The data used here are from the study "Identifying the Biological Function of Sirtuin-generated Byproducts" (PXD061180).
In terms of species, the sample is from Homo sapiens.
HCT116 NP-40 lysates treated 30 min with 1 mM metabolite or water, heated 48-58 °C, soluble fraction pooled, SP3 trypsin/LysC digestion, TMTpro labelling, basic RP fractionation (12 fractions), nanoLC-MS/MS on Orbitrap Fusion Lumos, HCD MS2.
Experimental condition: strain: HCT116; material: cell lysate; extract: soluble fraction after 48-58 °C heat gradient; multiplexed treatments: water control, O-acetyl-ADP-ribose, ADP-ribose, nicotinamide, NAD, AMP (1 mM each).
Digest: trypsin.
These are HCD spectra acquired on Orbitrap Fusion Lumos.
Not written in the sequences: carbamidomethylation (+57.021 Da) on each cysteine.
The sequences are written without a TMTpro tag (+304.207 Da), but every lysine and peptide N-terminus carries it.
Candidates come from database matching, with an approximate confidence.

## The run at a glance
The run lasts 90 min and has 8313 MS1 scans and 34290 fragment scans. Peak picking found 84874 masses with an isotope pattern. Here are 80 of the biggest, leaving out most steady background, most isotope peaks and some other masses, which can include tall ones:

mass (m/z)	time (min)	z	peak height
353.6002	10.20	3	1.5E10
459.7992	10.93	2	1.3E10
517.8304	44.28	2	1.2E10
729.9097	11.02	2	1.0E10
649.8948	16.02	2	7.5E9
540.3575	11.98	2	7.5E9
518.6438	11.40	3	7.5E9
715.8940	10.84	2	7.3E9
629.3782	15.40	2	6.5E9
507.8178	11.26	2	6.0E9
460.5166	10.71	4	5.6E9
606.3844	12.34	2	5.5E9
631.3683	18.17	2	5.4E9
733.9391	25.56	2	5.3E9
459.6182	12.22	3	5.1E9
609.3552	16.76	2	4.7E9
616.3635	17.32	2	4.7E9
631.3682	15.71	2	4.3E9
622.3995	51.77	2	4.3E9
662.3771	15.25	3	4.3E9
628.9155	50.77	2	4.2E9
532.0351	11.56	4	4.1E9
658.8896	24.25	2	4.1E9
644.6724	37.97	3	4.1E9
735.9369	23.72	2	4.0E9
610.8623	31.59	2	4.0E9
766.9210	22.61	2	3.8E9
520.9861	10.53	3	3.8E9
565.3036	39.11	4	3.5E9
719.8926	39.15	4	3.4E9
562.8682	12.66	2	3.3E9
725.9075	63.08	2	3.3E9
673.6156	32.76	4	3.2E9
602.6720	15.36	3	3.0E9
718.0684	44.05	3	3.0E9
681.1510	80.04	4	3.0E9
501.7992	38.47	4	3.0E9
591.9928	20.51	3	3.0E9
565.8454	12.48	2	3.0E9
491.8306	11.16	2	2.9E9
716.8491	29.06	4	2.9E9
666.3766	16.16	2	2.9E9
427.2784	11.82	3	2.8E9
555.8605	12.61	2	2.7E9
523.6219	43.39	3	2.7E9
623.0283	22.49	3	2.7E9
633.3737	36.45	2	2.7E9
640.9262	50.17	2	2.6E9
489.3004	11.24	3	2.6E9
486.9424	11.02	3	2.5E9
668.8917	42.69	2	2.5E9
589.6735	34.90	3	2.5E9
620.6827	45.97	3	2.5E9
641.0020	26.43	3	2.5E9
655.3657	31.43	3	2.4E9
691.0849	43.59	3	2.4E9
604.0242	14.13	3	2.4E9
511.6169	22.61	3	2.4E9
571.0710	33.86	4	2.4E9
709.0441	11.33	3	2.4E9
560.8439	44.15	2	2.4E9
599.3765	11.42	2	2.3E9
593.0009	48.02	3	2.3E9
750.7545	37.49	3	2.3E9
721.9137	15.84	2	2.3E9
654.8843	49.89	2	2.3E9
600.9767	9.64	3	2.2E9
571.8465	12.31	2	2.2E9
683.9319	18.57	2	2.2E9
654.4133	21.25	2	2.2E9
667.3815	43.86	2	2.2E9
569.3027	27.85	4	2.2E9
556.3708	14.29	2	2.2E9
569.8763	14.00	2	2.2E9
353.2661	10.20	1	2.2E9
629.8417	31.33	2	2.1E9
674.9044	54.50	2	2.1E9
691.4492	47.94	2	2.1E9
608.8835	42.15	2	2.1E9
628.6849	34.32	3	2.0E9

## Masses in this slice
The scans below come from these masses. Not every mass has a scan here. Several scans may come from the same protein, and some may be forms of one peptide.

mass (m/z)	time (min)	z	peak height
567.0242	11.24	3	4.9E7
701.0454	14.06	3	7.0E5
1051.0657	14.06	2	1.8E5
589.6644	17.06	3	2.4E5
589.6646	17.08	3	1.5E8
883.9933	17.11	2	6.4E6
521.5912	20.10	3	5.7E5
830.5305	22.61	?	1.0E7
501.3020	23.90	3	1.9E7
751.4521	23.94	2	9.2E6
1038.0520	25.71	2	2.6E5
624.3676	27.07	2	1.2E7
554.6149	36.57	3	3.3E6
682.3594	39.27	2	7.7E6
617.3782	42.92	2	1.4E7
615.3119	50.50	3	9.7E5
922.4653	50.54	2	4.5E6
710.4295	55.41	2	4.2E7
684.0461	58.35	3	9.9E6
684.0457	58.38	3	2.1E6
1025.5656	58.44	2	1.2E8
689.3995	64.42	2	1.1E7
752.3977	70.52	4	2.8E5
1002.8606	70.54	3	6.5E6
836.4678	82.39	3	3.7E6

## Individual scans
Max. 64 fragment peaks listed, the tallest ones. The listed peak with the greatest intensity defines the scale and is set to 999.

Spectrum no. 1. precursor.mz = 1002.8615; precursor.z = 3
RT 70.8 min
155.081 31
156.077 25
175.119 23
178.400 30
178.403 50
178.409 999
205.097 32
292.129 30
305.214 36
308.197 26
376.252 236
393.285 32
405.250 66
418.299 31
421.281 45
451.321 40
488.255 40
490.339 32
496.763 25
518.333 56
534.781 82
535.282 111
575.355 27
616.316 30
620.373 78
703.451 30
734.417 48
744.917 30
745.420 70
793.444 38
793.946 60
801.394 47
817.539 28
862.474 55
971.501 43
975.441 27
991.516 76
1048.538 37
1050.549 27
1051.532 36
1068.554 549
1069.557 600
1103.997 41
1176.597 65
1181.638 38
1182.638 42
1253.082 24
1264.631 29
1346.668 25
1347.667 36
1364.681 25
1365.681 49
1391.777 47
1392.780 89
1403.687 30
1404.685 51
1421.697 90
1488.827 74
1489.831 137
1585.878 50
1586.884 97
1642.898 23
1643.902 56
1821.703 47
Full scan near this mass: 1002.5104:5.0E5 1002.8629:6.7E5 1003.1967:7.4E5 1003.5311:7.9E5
Assignment: APFNQEGQSTGPPPLIPGLGQQGAQGR (prob. 99%)
Protein: pre-mRNA 3' end processing protein WDR33 (WDR33, Q9C0J8)
Marked peaks: y(1) at 175.119, whole tag at 305.214, PPL internal at 308.197, b(1) at 376.252, PPPL internal at 405.250, PPLI internal at 421.281, y(5) at 488.255, PPPLI internal at 518.333, y(11)++ at 534.781, PPLIPG internal at 575.355, y(6) at 616.316, b(3) at 620.373, b(4) at 734.417, y(15)++ at 744.917, y(16)++ at 793.444, y(16)++ isotope at 793.946, y(8) at 801.394, b(5) at 862.474, y(10) at 971.501, b(6) at 991.516, b(7) at 1048.538, y(11)-NH3 at 1051.532, y(11) at 1068.554, y(11) isotope at 1069.557, b(8) at 1176.597, y(12) at 1181.638, y(12) isotope at 1182.638, b(10)-H2O at 1346.668, b(10)-H2O isotope at 1347.667, b(10) at 1364.681, y(14) at 1391.777, b(11)-H2O at 1403.687, b(11) at 1421.697, y(15) at 1488.827, y(16) at 1585.878, y(17) at 1642.898

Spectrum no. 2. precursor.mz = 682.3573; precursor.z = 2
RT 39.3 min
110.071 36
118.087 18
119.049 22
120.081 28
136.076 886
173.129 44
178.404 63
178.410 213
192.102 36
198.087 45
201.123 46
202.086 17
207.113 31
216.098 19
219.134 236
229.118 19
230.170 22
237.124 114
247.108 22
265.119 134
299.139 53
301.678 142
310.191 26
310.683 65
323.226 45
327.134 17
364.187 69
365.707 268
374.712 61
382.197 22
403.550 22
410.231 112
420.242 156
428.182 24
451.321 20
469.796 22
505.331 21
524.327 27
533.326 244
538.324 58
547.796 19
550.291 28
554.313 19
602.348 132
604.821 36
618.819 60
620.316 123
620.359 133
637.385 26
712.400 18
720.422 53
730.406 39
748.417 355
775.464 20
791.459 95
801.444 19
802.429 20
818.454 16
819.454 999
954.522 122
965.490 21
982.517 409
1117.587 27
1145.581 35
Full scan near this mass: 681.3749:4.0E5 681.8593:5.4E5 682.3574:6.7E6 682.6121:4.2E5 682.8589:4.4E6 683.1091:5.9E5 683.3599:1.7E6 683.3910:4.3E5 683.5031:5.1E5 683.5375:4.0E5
Assignment: DISQAYYTV (prob. 99%)
Protein: Annexin A3 (ANXA3, P12429)
Marked peaks: y(1) at 118.087, imm(Y) at 136.076, SQ-H2O internal at 198.087, y(2)-H2O at 201.123, SQ internal at 216.098, y(2) at 219.134, YT-CO internal at 237.124, YT-H2O internal at 247.108, YT internal at 265.119, YY-CO internal at 299.139, YY internal at 327.134, y(3)-H2O at 364.187, y(3) at 382.197, b(1) at 420.242, YYT internal at 428.182, a(2) at 505.331, b(2) at 533.326, b(3)-H2O at 602.348, b(3) at 620.359, a(4) at 720.422, b(4)-H2O at 730.406, b(4) at 748.417, a(5) at 791.459, b(5)-H2O at 801.444, b(5)-NH3 at 802.429, b(5) at 819.454, a(6) at 954.522, b(6)-NH3 at 965.490, b(6) at 982.517, a(7) at 1117.587, b(7) at 1145.581

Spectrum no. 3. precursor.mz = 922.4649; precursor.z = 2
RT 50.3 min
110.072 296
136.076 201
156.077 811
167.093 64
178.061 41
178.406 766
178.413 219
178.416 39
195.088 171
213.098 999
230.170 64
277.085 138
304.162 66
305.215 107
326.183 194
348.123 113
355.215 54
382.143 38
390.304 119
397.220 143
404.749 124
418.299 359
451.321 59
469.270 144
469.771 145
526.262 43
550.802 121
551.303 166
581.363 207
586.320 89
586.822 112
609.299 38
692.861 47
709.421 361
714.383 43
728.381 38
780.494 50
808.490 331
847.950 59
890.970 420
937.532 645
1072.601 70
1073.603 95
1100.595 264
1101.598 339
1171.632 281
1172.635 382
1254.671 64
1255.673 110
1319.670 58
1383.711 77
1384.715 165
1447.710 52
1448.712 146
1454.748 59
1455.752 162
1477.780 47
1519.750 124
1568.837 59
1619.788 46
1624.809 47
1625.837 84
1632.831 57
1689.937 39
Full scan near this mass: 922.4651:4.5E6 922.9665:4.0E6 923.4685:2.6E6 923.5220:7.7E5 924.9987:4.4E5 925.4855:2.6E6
Assignment: LYQVEYAM[Oxidation]EAIGH (prob. 99%)
Protein: Proteasome subunit alpha type-4 (PSMA4, P25789)
Marked peaks: imm(H) at 110.072, imm(Y) at 136.076, y(1) at 156.077, y(2)-H2O at 195.088, y(2) at 213.098, M[Oxidation]E internal at 277.085, whole tag at 305.215, y(3) at 326.183, AM[Oxidation]E internal at 348.123, YAM[Oxidation] internal at 382.143, a(1) at 390.304, y(4) at 397.220, b(1) at 418.299, y(5) at 526.262, b(2) at 581.363, y(6)-CH4SO at 609.299, b(3) at 709.421, a(4) at 780.494, b(4) at 808.490, b(5) at 937.532, a(6) at 1072.601, b(6) at 1100.595, b(6) isotope at 1101.598, b(7) at 1171.632, b(7) isotope at 1172.635, b(8)-CH4SO at 1254.671, b(9)-CH4SO at 1383.711, b(9) at 1447.710, b(10)-CH4SO at 1454.748

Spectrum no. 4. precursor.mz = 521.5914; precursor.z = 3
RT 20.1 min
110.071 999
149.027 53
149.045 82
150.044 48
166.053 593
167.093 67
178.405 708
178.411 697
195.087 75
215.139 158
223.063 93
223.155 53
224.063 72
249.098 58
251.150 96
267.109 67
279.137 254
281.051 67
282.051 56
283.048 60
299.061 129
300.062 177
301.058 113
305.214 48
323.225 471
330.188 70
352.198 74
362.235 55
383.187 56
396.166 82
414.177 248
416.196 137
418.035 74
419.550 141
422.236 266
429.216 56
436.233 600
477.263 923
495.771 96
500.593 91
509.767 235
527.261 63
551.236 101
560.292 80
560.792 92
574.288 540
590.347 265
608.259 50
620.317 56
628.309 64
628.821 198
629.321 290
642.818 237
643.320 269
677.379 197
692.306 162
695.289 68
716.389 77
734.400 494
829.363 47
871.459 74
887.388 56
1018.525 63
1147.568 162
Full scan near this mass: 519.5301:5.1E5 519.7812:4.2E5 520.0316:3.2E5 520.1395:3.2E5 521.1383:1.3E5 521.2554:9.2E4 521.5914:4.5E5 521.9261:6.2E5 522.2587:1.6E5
Assignment: GDLSGHFEHLM[Oxidation] (prob. 99%)
Protein: Annexin A3 (ANXA3, P12429)
Marked peaks: imm(H) at 110.071, y(1) at 166.053, GH-CO internal at 167.093, GH internal at 195.087, y(2)-CH4SO at 215.139, HL-CO internal at 223.155, EH-H2O internal at 249.098, HL internal at 251.150, EH internal at 267.109, y(2) at 279.137, whole tag at 305.214, y(3)-CH4SO at 352.198, b(1) at 362.235, HFE-H2O internal at 396.166, HFE internal at 414.177, y(3) at 416.196, b(6)++ at 436.233, b(2) at 477.263, b(7)++ at 509.767, FEHL internal at 527.261, HFEH internal at 551.236, b(8)++ at 574.288, b(3) at 590.347, y(5)-CH4SO at 628.309, b(9)++ at 642.818, b(9)++ isotope at 643.320, b(4) at 677.379, y(5) at 692.306, b(5)-H2O at 716.389, b(5) at 734.400, y(6) at 829.363, b(6) at 871.459, b(7) at 1018.525, b(8) at 1147.568

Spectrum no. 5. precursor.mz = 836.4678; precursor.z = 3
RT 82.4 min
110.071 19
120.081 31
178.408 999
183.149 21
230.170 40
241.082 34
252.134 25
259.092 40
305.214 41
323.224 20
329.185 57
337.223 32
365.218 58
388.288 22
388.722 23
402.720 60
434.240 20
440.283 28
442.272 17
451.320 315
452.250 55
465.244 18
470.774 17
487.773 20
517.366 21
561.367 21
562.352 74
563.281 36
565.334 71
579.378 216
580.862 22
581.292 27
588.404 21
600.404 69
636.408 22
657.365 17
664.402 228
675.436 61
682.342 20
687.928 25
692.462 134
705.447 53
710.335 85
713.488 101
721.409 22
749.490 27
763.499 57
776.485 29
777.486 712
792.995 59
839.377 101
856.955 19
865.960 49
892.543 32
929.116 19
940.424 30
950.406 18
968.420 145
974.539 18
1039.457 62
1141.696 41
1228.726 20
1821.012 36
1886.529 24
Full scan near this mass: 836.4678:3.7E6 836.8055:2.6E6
Assignment: M[Oxidation]LVIPPGLSEEEEALQK (prob. 99%)
Protein: Negative elongation factor E (NELFE, P18615)
Marked peaks: EE-H2O internal at 241.082, PPG internal at 252.134, EE internal at 259.092, whole tag at 305.214, IPPG internal at 365.218, y(1) at 451.320, b(1) at 452.250, y(2)-H2O at 561.367, y(2)-NH3 at 562.352, b(2) at 565.334, y(2) at 579.378, PPGLSE internal at 581.292, b(3)-CH4SO at 600.404, a(3) at 636.408, b(3) at 664.402, y(3)-NH3 at 675.436, y(3) at 692.462, b(4)-CH4SO at 713.488, a(4) at 749.490, y(4) at 763.499, b(4) at 777.486, y(13)-H2O++ at 856.955, y(13)++ at 865.960, y(5) at 892.543, b(8) at 1141.696, b(9) at 1228.726

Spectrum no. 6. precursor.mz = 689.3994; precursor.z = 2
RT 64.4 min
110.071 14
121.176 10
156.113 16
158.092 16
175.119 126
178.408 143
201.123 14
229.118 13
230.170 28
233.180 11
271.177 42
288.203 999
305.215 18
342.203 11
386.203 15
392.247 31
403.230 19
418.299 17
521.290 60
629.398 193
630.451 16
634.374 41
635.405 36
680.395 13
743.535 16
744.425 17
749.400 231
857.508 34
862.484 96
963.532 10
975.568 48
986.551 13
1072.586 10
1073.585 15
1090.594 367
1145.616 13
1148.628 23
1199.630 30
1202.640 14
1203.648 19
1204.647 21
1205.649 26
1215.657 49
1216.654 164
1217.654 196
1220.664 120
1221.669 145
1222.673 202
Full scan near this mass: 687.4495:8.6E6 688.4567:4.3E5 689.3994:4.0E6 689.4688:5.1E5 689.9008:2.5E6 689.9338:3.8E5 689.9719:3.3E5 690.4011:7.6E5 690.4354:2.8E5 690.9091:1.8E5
Assignment: SEIDLLDIR (prob. 99%)
Protein: Annexin A3 (ANXA3, P12429)
Marked peaks: y(1)-NH3 at 158.092, y(1) at 175.119, ID-CO internal at 201.123, ID internal at 229.118, y(2)-NH3 at 271.177, y(2) at 288.203, whole tag at 305.215, IDL internal at 342.203, y(3)-NH3 at 386.203, b(1) at 392.247, y(3) at 403.230, b(2) at 521.290, y(5) at 629.398, b(3) at 634.374, precursor-H2O++ at 680.395, y(6) at 744.425, b(4) at 749.400, y(7) at 857.508, b(5) at 862.484, b(6) at 975.568, y(8) at 986.551, b(7)-H2O at 1072.586, b(7) at 1090.594

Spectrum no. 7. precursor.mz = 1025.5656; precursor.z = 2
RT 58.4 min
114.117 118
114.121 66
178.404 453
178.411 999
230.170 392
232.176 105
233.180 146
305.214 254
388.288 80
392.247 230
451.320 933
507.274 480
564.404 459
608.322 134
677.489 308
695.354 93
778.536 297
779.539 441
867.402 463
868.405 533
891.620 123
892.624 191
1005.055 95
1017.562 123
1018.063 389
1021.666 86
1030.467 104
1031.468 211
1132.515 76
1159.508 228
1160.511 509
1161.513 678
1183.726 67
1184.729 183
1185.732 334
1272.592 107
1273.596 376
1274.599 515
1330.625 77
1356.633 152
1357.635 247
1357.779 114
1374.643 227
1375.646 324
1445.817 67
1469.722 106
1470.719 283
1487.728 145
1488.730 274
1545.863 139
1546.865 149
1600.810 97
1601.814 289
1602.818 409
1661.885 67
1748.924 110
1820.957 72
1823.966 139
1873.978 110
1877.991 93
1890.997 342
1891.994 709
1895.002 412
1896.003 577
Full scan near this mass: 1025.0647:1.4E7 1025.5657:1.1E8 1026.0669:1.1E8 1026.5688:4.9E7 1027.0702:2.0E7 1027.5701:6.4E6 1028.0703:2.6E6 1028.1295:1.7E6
Assignment: SDTSGDYEITLLK (prob. 99%)
Protein: Annexin A3 (ANXA3, P12429)
Marked peaks: whole tag at 305.214, b(1) at 392.247, y(1) at 451.320, b(2) at 507.274, y(2) at 564.404, b(3) at 608.322, y(3) at 677.489, b(4) at 695.354, y(4) at 778.536, b(6) at 867.402, y(5) at 891.620, b(7) at 1030.467, b(8) at 1159.508, y(7) at 1183.726, b(9) at 1272.592

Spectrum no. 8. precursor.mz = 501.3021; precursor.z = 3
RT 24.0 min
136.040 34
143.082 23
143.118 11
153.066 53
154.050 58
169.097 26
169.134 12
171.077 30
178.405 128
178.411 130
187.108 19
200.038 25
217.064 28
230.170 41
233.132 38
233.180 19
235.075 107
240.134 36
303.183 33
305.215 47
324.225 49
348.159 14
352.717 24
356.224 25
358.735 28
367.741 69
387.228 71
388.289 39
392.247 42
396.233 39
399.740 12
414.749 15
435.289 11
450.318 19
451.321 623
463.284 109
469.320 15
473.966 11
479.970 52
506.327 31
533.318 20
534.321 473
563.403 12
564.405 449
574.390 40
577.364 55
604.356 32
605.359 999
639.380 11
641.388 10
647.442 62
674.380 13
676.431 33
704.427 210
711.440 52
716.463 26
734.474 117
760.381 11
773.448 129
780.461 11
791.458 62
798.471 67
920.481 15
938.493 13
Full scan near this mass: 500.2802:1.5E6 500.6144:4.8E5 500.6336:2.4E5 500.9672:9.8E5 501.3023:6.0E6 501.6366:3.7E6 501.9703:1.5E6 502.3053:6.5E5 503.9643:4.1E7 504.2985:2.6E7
Assignment: SAAAVSM[Oxidation]LK (prob. 99%)
Protein: Proteasome subunit alpha type-4 (PSMA4, P25789)
Marked peaks: AA internal at 143.082, VS-H2O internal at 169.097, VS internal at 187.108, SM[Oxidation]-H2O internal at 217.064, SM[Oxidation] internal at 235.075, whole tag at 305.215, y(3)-CH4SO++ at 324.225, SM[Oxidation]L internal at 348.159, y(3)++ at 356.224, y(4)-CH4SO++ at 367.741, b(1) at 392.247, y(4)++ at 399.740, a(2) at 435.289, y(1) at 451.321, b(2) at 463.284, precursor-CH4SO+++ at 479.970, a(3) at 506.327, b(3) at 534.321, y(2) at 564.405, a(4) at 577.364, b(4) at 605.359, y(3)-CH4SO at 647.442, a(5) at 676.431, b(5) at 704.427, y(3) at 711.440, y(4)-CH4SO at 734.474, b(6)-H2O at 773.448, y(4)-H2O at 780.461, b(6) at 791.458, y(4) at 798.471, b(7)-H2O at 920.481, b(7) at 938.493

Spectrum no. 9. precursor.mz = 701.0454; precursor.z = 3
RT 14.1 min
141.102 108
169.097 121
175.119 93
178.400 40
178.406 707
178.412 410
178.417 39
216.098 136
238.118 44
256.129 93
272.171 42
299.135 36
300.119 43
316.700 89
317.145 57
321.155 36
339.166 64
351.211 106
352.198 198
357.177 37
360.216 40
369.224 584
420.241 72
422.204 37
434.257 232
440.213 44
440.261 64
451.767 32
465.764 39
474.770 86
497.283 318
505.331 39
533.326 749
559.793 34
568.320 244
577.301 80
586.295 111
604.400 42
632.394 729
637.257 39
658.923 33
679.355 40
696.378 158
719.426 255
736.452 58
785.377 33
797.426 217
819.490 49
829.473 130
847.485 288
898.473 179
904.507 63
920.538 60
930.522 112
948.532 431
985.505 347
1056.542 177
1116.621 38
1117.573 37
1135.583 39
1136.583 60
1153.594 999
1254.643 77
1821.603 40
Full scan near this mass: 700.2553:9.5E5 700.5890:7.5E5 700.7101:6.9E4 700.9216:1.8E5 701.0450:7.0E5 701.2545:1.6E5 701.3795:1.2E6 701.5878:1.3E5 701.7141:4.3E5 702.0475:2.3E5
Assignment: EVVSQTPASTTQAGAPPR (prob. 99%)
Protein: Calpastatin (CAST, P20810)
Marked peaks: PA-CO internal at 141.102, PA internal at 169.097, y(1) at 175.119, SQ internal at 216.098, PAS-H2O internal at 238.118, PAS internal at 256.129, y(2) at 272.171, SQT-H2O internal at 299.135, SQT internal at 317.145, y(3)-H2O at 351.211, y(3)-NH3 at 352.198, TPAS internal at 357.177, y(3) at 369.224, b(1) at 434.257, y(4) at 440.261, y(5) at 497.283, a(2) at 505.331, b(2) at 533.326, y(6) at 568.320, y(12)++ at 577.301, a(3) at 604.400, b(3) at 632.394, y(7)-NH3 at 679.355, y(7) at 696.378, b(4) at 719.426, y(8) at 797.426, a(5) at 819.490, b(5)-H2O at 829.473, b(5) at 847.485, y(9) at 898.473, a(6) at 920.538, b(6)-H2O at 930.522, b(6) at 948.532, y(10) at 985.505, y(11) at 1056.542, b(8) at 1116.621, y(12)-H2O at 1135.583, y(12) at 1153.594, y(13) at 1254.643

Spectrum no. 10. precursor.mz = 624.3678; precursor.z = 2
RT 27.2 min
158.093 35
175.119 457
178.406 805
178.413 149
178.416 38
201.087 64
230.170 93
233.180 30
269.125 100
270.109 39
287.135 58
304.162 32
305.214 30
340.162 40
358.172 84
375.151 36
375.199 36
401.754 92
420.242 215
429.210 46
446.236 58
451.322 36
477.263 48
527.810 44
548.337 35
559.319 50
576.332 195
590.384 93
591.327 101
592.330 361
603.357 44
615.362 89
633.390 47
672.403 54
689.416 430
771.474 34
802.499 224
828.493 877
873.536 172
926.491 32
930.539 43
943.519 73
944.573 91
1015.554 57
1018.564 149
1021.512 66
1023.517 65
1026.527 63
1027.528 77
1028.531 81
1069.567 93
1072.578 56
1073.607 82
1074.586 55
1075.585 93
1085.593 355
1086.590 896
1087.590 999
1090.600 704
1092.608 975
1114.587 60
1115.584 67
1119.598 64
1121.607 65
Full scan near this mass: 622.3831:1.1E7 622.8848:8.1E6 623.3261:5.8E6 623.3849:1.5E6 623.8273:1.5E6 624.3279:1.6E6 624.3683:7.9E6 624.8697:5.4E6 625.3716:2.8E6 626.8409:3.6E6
Assignment: DGVLLAAER (prob. 99%)
Protein: Proteasome subunit alpha type-4 (PSMA4, P25789)
Marked peaks: y(1)-NH3 at 158.093, y(1) at 175.119, y(2)-NH3 at 287.135, y(2) at 304.162, whole tag at 305.214, y(3)-NH3 at 358.172, y(3) at 375.199, b(1) at 420.242, y(4)-NH3 at 429.210, y(4) at 446.236, b(2) at 477.263, a(3) at 548.337, y(5) at 559.319, b(3) at 576.332, precursor-H2O++ at 615.362, y(6) at 672.403, b(4) at 689.416, y(7) at 771.474, b(5) at 802.499, y(8) at 828.493, b(6) at 873.536, b(7) at 944.573, b(8) at 1073.607

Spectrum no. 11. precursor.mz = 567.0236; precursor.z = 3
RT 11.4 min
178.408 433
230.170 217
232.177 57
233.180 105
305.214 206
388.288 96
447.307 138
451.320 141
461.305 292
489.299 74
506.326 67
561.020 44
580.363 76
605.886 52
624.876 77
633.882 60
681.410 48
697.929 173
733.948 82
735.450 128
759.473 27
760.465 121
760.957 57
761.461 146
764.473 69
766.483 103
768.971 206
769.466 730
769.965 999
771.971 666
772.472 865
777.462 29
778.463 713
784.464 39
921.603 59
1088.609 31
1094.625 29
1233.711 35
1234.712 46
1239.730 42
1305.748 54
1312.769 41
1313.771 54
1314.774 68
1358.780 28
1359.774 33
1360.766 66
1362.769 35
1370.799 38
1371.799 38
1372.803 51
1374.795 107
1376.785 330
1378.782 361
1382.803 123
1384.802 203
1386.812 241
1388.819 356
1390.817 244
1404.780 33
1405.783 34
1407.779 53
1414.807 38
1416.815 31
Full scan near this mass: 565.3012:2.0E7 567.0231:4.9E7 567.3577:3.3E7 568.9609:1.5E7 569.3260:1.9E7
Assignment: PSKPTEK (prob. 98%)
Protein: Calpastatin (CAST, P20810)
Marked peaks: whole tag at 305.214, y(1) at 451.320, b(3)++ at 461.305, b(2) at 489.299, precursor-H2O+++ at 561.020, y(2) at 580.363, y(5)++ at 605.886, b(6)++ at 624.876, y(3) at 681.410, y(4) at 778.463, b(3) at 921.603

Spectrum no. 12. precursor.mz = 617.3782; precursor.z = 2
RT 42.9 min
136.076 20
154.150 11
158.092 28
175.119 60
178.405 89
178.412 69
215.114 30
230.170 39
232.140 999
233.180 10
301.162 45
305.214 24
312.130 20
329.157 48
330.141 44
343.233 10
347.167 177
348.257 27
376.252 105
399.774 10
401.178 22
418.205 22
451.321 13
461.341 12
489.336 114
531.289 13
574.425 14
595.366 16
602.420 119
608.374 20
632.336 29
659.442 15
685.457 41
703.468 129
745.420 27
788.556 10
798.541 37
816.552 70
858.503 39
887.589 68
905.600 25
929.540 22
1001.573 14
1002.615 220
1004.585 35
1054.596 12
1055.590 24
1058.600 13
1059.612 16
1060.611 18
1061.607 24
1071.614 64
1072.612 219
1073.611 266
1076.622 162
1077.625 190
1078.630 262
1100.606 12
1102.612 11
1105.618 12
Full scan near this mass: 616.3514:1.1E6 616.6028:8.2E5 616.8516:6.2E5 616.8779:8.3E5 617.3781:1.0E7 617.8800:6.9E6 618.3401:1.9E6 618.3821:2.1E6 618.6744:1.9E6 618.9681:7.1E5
Assignment: ALLTLADGR (prob. 99%)
Protein: Annexin A3 (ANXA3, P12429)
Marked peaks: y(1)-NH3 at 158.092, y(1) at 175.119, y(2)-NH3 at 215.114, y(2) at 232.140, whole tag at 305.214, y(3)-H2O at 329.157, y(3)-NH3 at 330.141, y(3) at 347.167, a(1) at 348.257, b(1) at 376.252, y(4)-NH3 at 401.178, y(4) at 418.205, a(2) at 461.341, b(2) at 489.336, y(5) at 531.289, a(3) at 574.425, b(3) at 602.420, precursor-H2O++ at 608.374, y(6) at 632.336, b(4)-H2O at 685.457, b(4) at 703.468, y(7) at 745.420, a(5) at 788.556, b(5)-H2O at 798.541, b(5) at 816.552, y(8) at 858.503, b(6) at 887.589, b(7) at 1002.615

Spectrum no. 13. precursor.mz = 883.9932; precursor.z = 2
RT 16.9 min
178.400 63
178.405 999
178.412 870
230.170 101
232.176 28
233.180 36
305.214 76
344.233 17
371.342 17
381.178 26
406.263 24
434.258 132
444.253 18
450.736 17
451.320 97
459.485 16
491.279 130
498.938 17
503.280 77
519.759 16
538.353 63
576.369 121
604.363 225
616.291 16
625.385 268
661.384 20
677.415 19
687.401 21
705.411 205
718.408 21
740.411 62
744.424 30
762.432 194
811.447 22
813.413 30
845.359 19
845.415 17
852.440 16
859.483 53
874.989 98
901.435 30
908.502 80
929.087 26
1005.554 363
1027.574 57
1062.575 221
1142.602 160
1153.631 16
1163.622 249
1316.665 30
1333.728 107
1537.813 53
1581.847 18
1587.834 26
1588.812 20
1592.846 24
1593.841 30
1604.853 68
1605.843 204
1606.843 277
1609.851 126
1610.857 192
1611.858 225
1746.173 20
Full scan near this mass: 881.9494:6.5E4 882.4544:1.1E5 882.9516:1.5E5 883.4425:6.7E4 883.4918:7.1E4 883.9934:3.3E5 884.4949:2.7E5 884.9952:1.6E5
Assignment: EGITGPPADSSK (prob. 99%)
Protein: Calpastatin (CAST, P20810)
Marked peaks: whole tag at 305.214, PPAD internal at 381.178, a(1) at 406.263, b(1) at 434.258, y(1) at 451.320, b(2) at 491.279, y(7)++ at 503.280, y(2) at 538.353, a(3) at 576.369, b(3) at 604.363, y(3) at 625.385, a(4) at 677.415, b(4)-H2O at 687.401, b(4) at 705.411, y(4) at 740.411, b(5)-H2O at 744.424, b(5) at 762.432, y(5) at 811.447, b(6) at 859.483, precursor-H2O++ at 874.989, y(6) at 908.502, y(7) at 1005.554, b(8) at 1027.574, y(8) at 1062.575, b(9) at 1142.602, y(9) at 1163.622, b(11) at 1316.665, y(11) at 1333.728

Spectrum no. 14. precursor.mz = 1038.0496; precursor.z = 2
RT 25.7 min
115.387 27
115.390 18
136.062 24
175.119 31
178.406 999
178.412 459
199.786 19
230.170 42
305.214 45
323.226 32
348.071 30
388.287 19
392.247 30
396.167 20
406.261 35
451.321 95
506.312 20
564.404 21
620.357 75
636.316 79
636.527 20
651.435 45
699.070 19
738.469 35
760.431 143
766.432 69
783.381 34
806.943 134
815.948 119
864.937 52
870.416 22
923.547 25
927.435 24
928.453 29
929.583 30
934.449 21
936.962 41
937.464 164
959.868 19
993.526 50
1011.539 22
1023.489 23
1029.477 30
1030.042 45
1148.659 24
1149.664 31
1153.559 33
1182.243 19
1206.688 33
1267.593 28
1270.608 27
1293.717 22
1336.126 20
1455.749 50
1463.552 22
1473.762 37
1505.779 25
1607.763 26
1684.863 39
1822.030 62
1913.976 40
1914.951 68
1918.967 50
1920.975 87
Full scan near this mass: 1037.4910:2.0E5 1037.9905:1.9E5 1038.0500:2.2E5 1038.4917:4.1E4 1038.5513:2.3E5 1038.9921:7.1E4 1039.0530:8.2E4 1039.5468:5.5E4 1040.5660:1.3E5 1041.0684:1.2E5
Assignment: SEDFSGPQNASSLK (prob. 90%)
Protein: Calpastatin (CAST, P20810)
Marked peaks: whole tag at 305.214, b(1) at 392.247, y(1) at 451.321, y(2) at 564.404, b(3) at 636.316, y(3) at 651.435, y(4) at 738.469, b(4) at 783.381, b(5) at 870.416, y(6) at 923.547, b(6) at 927.435, y(8) at 1148.659, y(8) isotope at 1149.664, b(13)-NH3 at 1607.763

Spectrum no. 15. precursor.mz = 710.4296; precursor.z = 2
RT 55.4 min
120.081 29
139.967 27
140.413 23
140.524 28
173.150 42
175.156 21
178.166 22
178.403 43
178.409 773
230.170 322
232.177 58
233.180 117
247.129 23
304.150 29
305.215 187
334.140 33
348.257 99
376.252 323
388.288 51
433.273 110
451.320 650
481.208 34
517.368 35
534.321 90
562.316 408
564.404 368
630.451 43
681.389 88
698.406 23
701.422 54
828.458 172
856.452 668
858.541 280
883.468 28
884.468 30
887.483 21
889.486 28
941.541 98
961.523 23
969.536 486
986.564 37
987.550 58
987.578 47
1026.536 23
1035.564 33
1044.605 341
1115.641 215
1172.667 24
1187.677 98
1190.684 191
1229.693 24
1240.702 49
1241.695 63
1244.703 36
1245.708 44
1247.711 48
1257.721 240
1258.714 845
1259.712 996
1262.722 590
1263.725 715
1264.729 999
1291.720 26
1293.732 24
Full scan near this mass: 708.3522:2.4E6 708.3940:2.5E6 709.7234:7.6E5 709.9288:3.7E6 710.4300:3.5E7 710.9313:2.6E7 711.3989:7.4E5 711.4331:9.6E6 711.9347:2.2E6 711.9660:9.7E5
Assignment: AGEFFLK (prob. 95%)
Protein: Lipoyl synthase, mitochondrial (LIAS, O43766)
Marked peaks: imm(F) at 120.081, whole tag at 305.215, GEF internal at 334.140, a(1) at 348.257, b(1) at 376.252, b(2) at 433.273, y(1) at 451.320, GEFF internal at 481.208, a(3) at 534.321, b(3) at 562.316, y(2) at 564.404, precursor-H2O++ at 701.422, a(5) at 828.458, b(5) at 856.452, y(4) at 858.541, a(6) at 941.541, b(6) at 969.536, y(5) at 987.578, y(6) at 1044.605

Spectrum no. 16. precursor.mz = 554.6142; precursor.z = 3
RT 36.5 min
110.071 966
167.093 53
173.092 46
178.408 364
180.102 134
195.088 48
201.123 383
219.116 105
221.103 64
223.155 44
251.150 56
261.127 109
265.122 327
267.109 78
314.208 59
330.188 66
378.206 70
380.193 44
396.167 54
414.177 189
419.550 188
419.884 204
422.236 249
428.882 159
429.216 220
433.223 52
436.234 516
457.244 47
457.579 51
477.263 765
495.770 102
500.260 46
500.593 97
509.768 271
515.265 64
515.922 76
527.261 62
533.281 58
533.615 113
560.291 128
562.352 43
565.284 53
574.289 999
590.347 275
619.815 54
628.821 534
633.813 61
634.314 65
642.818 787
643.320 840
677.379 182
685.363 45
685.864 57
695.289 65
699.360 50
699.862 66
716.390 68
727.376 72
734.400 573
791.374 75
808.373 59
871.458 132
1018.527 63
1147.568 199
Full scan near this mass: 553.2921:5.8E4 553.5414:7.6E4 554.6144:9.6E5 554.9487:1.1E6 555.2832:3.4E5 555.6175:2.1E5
Against scan 4, this peptide measures about 99.07 Da heavier. Recurring here: that scan's b(5), b(6), b(6)++, b(7), b(7)++, b(8), b(8)++ and b(9)++. Shifted by that mass: scan 4's y(1) to 265.122 (y(2) here), y(2) to 378.206 (y(3) here), y(3) to 515.265 (y(4) here), y(5) to 791.374 (y(6) here).
Assignment: GDLSGHFEHLM[Oxidation]V (prob. 99%)
Protein: Annexin A3 (ANXA3, P12429)
Marked peaks: imm(H) at 110.071, GH-CO internal at 167.093, GH internal at 195.088, y(2)-CH4SO at 201.123, HL-CO internal at 223.155, HL internal at 251.150, LM[Oxidation] internal at 261.127, y(2) at 265.122, EH internal at 267.109, y(3)-CH4SO at 314.208, y(3) at 378.206, EHL internal at 380.193, HFE-H2O internal at 396.167, HFE internal at 414.177, b(6)++ at 436.234, b(2) at 477.263, b(7)++ at 509.768, y(4) at 515.265, FEHL internal at 527.261, precursor-CH4SO+++ at 533.281, a(3) at 562.352, b(8)-H2O++ at 565.284, b(8)++ at 574.289, b(3) at 590.347, b(9)-H2O++ at 633.813, b(9)-H2O++ isotope at 634.314, b(9)++ at 642.818, b(9)++ isotope at 643.320, b(4) at 677.379, b(10)++ at 699.360, b(10)++ isotope at 699.862, b(5)-H2O at 716.390, y(6)-CH4SO at 727.376, b(5) at 734.400, y(6) at 791.374, b(6) at 871.458, b(7) at 1018.527, b(8) at 1147.568

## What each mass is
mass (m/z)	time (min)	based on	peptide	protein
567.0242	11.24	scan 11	PSKPTEK	CAST
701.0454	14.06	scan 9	EVVSQTPASTTQAGAPPR	CAST
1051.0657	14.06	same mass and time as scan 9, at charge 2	EVVSQTPASTTQAGAPPR	CAST
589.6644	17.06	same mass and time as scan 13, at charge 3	EGITGPPADSSK	CAST
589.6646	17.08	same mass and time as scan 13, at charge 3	EGITGPPADSSK	CAST
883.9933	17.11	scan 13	EGITGPPADSSK	CAST
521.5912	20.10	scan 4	GDLSGHFEHLM[Oxidation]	ANXA3
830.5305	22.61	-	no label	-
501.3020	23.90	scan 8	SAAAVSM[Oxidation]LK	PSMA4
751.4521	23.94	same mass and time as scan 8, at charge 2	SAAAVSM[Oxidation]LK	PSMA4
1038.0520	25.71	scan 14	SEDFSGPQNASSLK	CAST
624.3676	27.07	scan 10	DGVLLAAER	PSMA4
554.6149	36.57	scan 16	GDLSGHFEHLM[Oxidation]V	ANXA3
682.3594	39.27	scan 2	DISQAYYTV	ANXA3
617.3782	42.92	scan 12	ALLTLADGR	ANXA3
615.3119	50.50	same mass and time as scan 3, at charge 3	LYQVEYAM[Oxidation]EAIGH	PSMA4
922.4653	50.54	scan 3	LYQVEYAM[Oxidation]EAIGH	PSMA4
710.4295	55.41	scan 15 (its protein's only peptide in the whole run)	AGEFFLK	LIAS (rests on one peptide)
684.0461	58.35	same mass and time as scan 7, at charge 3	SDTSGDYEITLLK	ANXA3
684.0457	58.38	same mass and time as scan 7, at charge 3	SDTSGDYEITLLK	ANXA3
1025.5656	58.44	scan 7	SDTSGDYEITLLK	ANXA3
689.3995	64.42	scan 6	SEIDLLDIR	ANXA3
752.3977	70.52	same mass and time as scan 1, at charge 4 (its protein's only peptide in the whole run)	APFNQEGQSTGPPPLIPGLGQQGAQGR	WDR33 (rests on one peptide)
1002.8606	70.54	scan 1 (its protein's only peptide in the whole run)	APFNQEGQSTGPPPLIPGLGQQGAQGR	WDR33 (rests on one peptide)
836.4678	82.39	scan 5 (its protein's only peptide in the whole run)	M[Oxidation]LVIPPGLSEEEEALQK	NELFE (rests on one peptide)

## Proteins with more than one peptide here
- Scans 2, 4, 6, 7, 12 and 16: 6 peptides of Annexin A3 (ANXA3, P12429). These scans cover residues 74-85, 127-135, 155-163, 280-288 and 305-317 of its 323 residues.
- Scans 3, 8 and 10: 3 peptides of Proteasome subunit alpha type-4 (PSMA4, P25789). These scans cover residues 18-30, 41-49 and 168-176 of its 261 residues.
- Scans 9, 11, 13 and 14: 4 peptides of Calpastatin (CAST, P20810). These scans cover residues 213-224, 385-391, 516-529 and 541-558 of its 708 residues.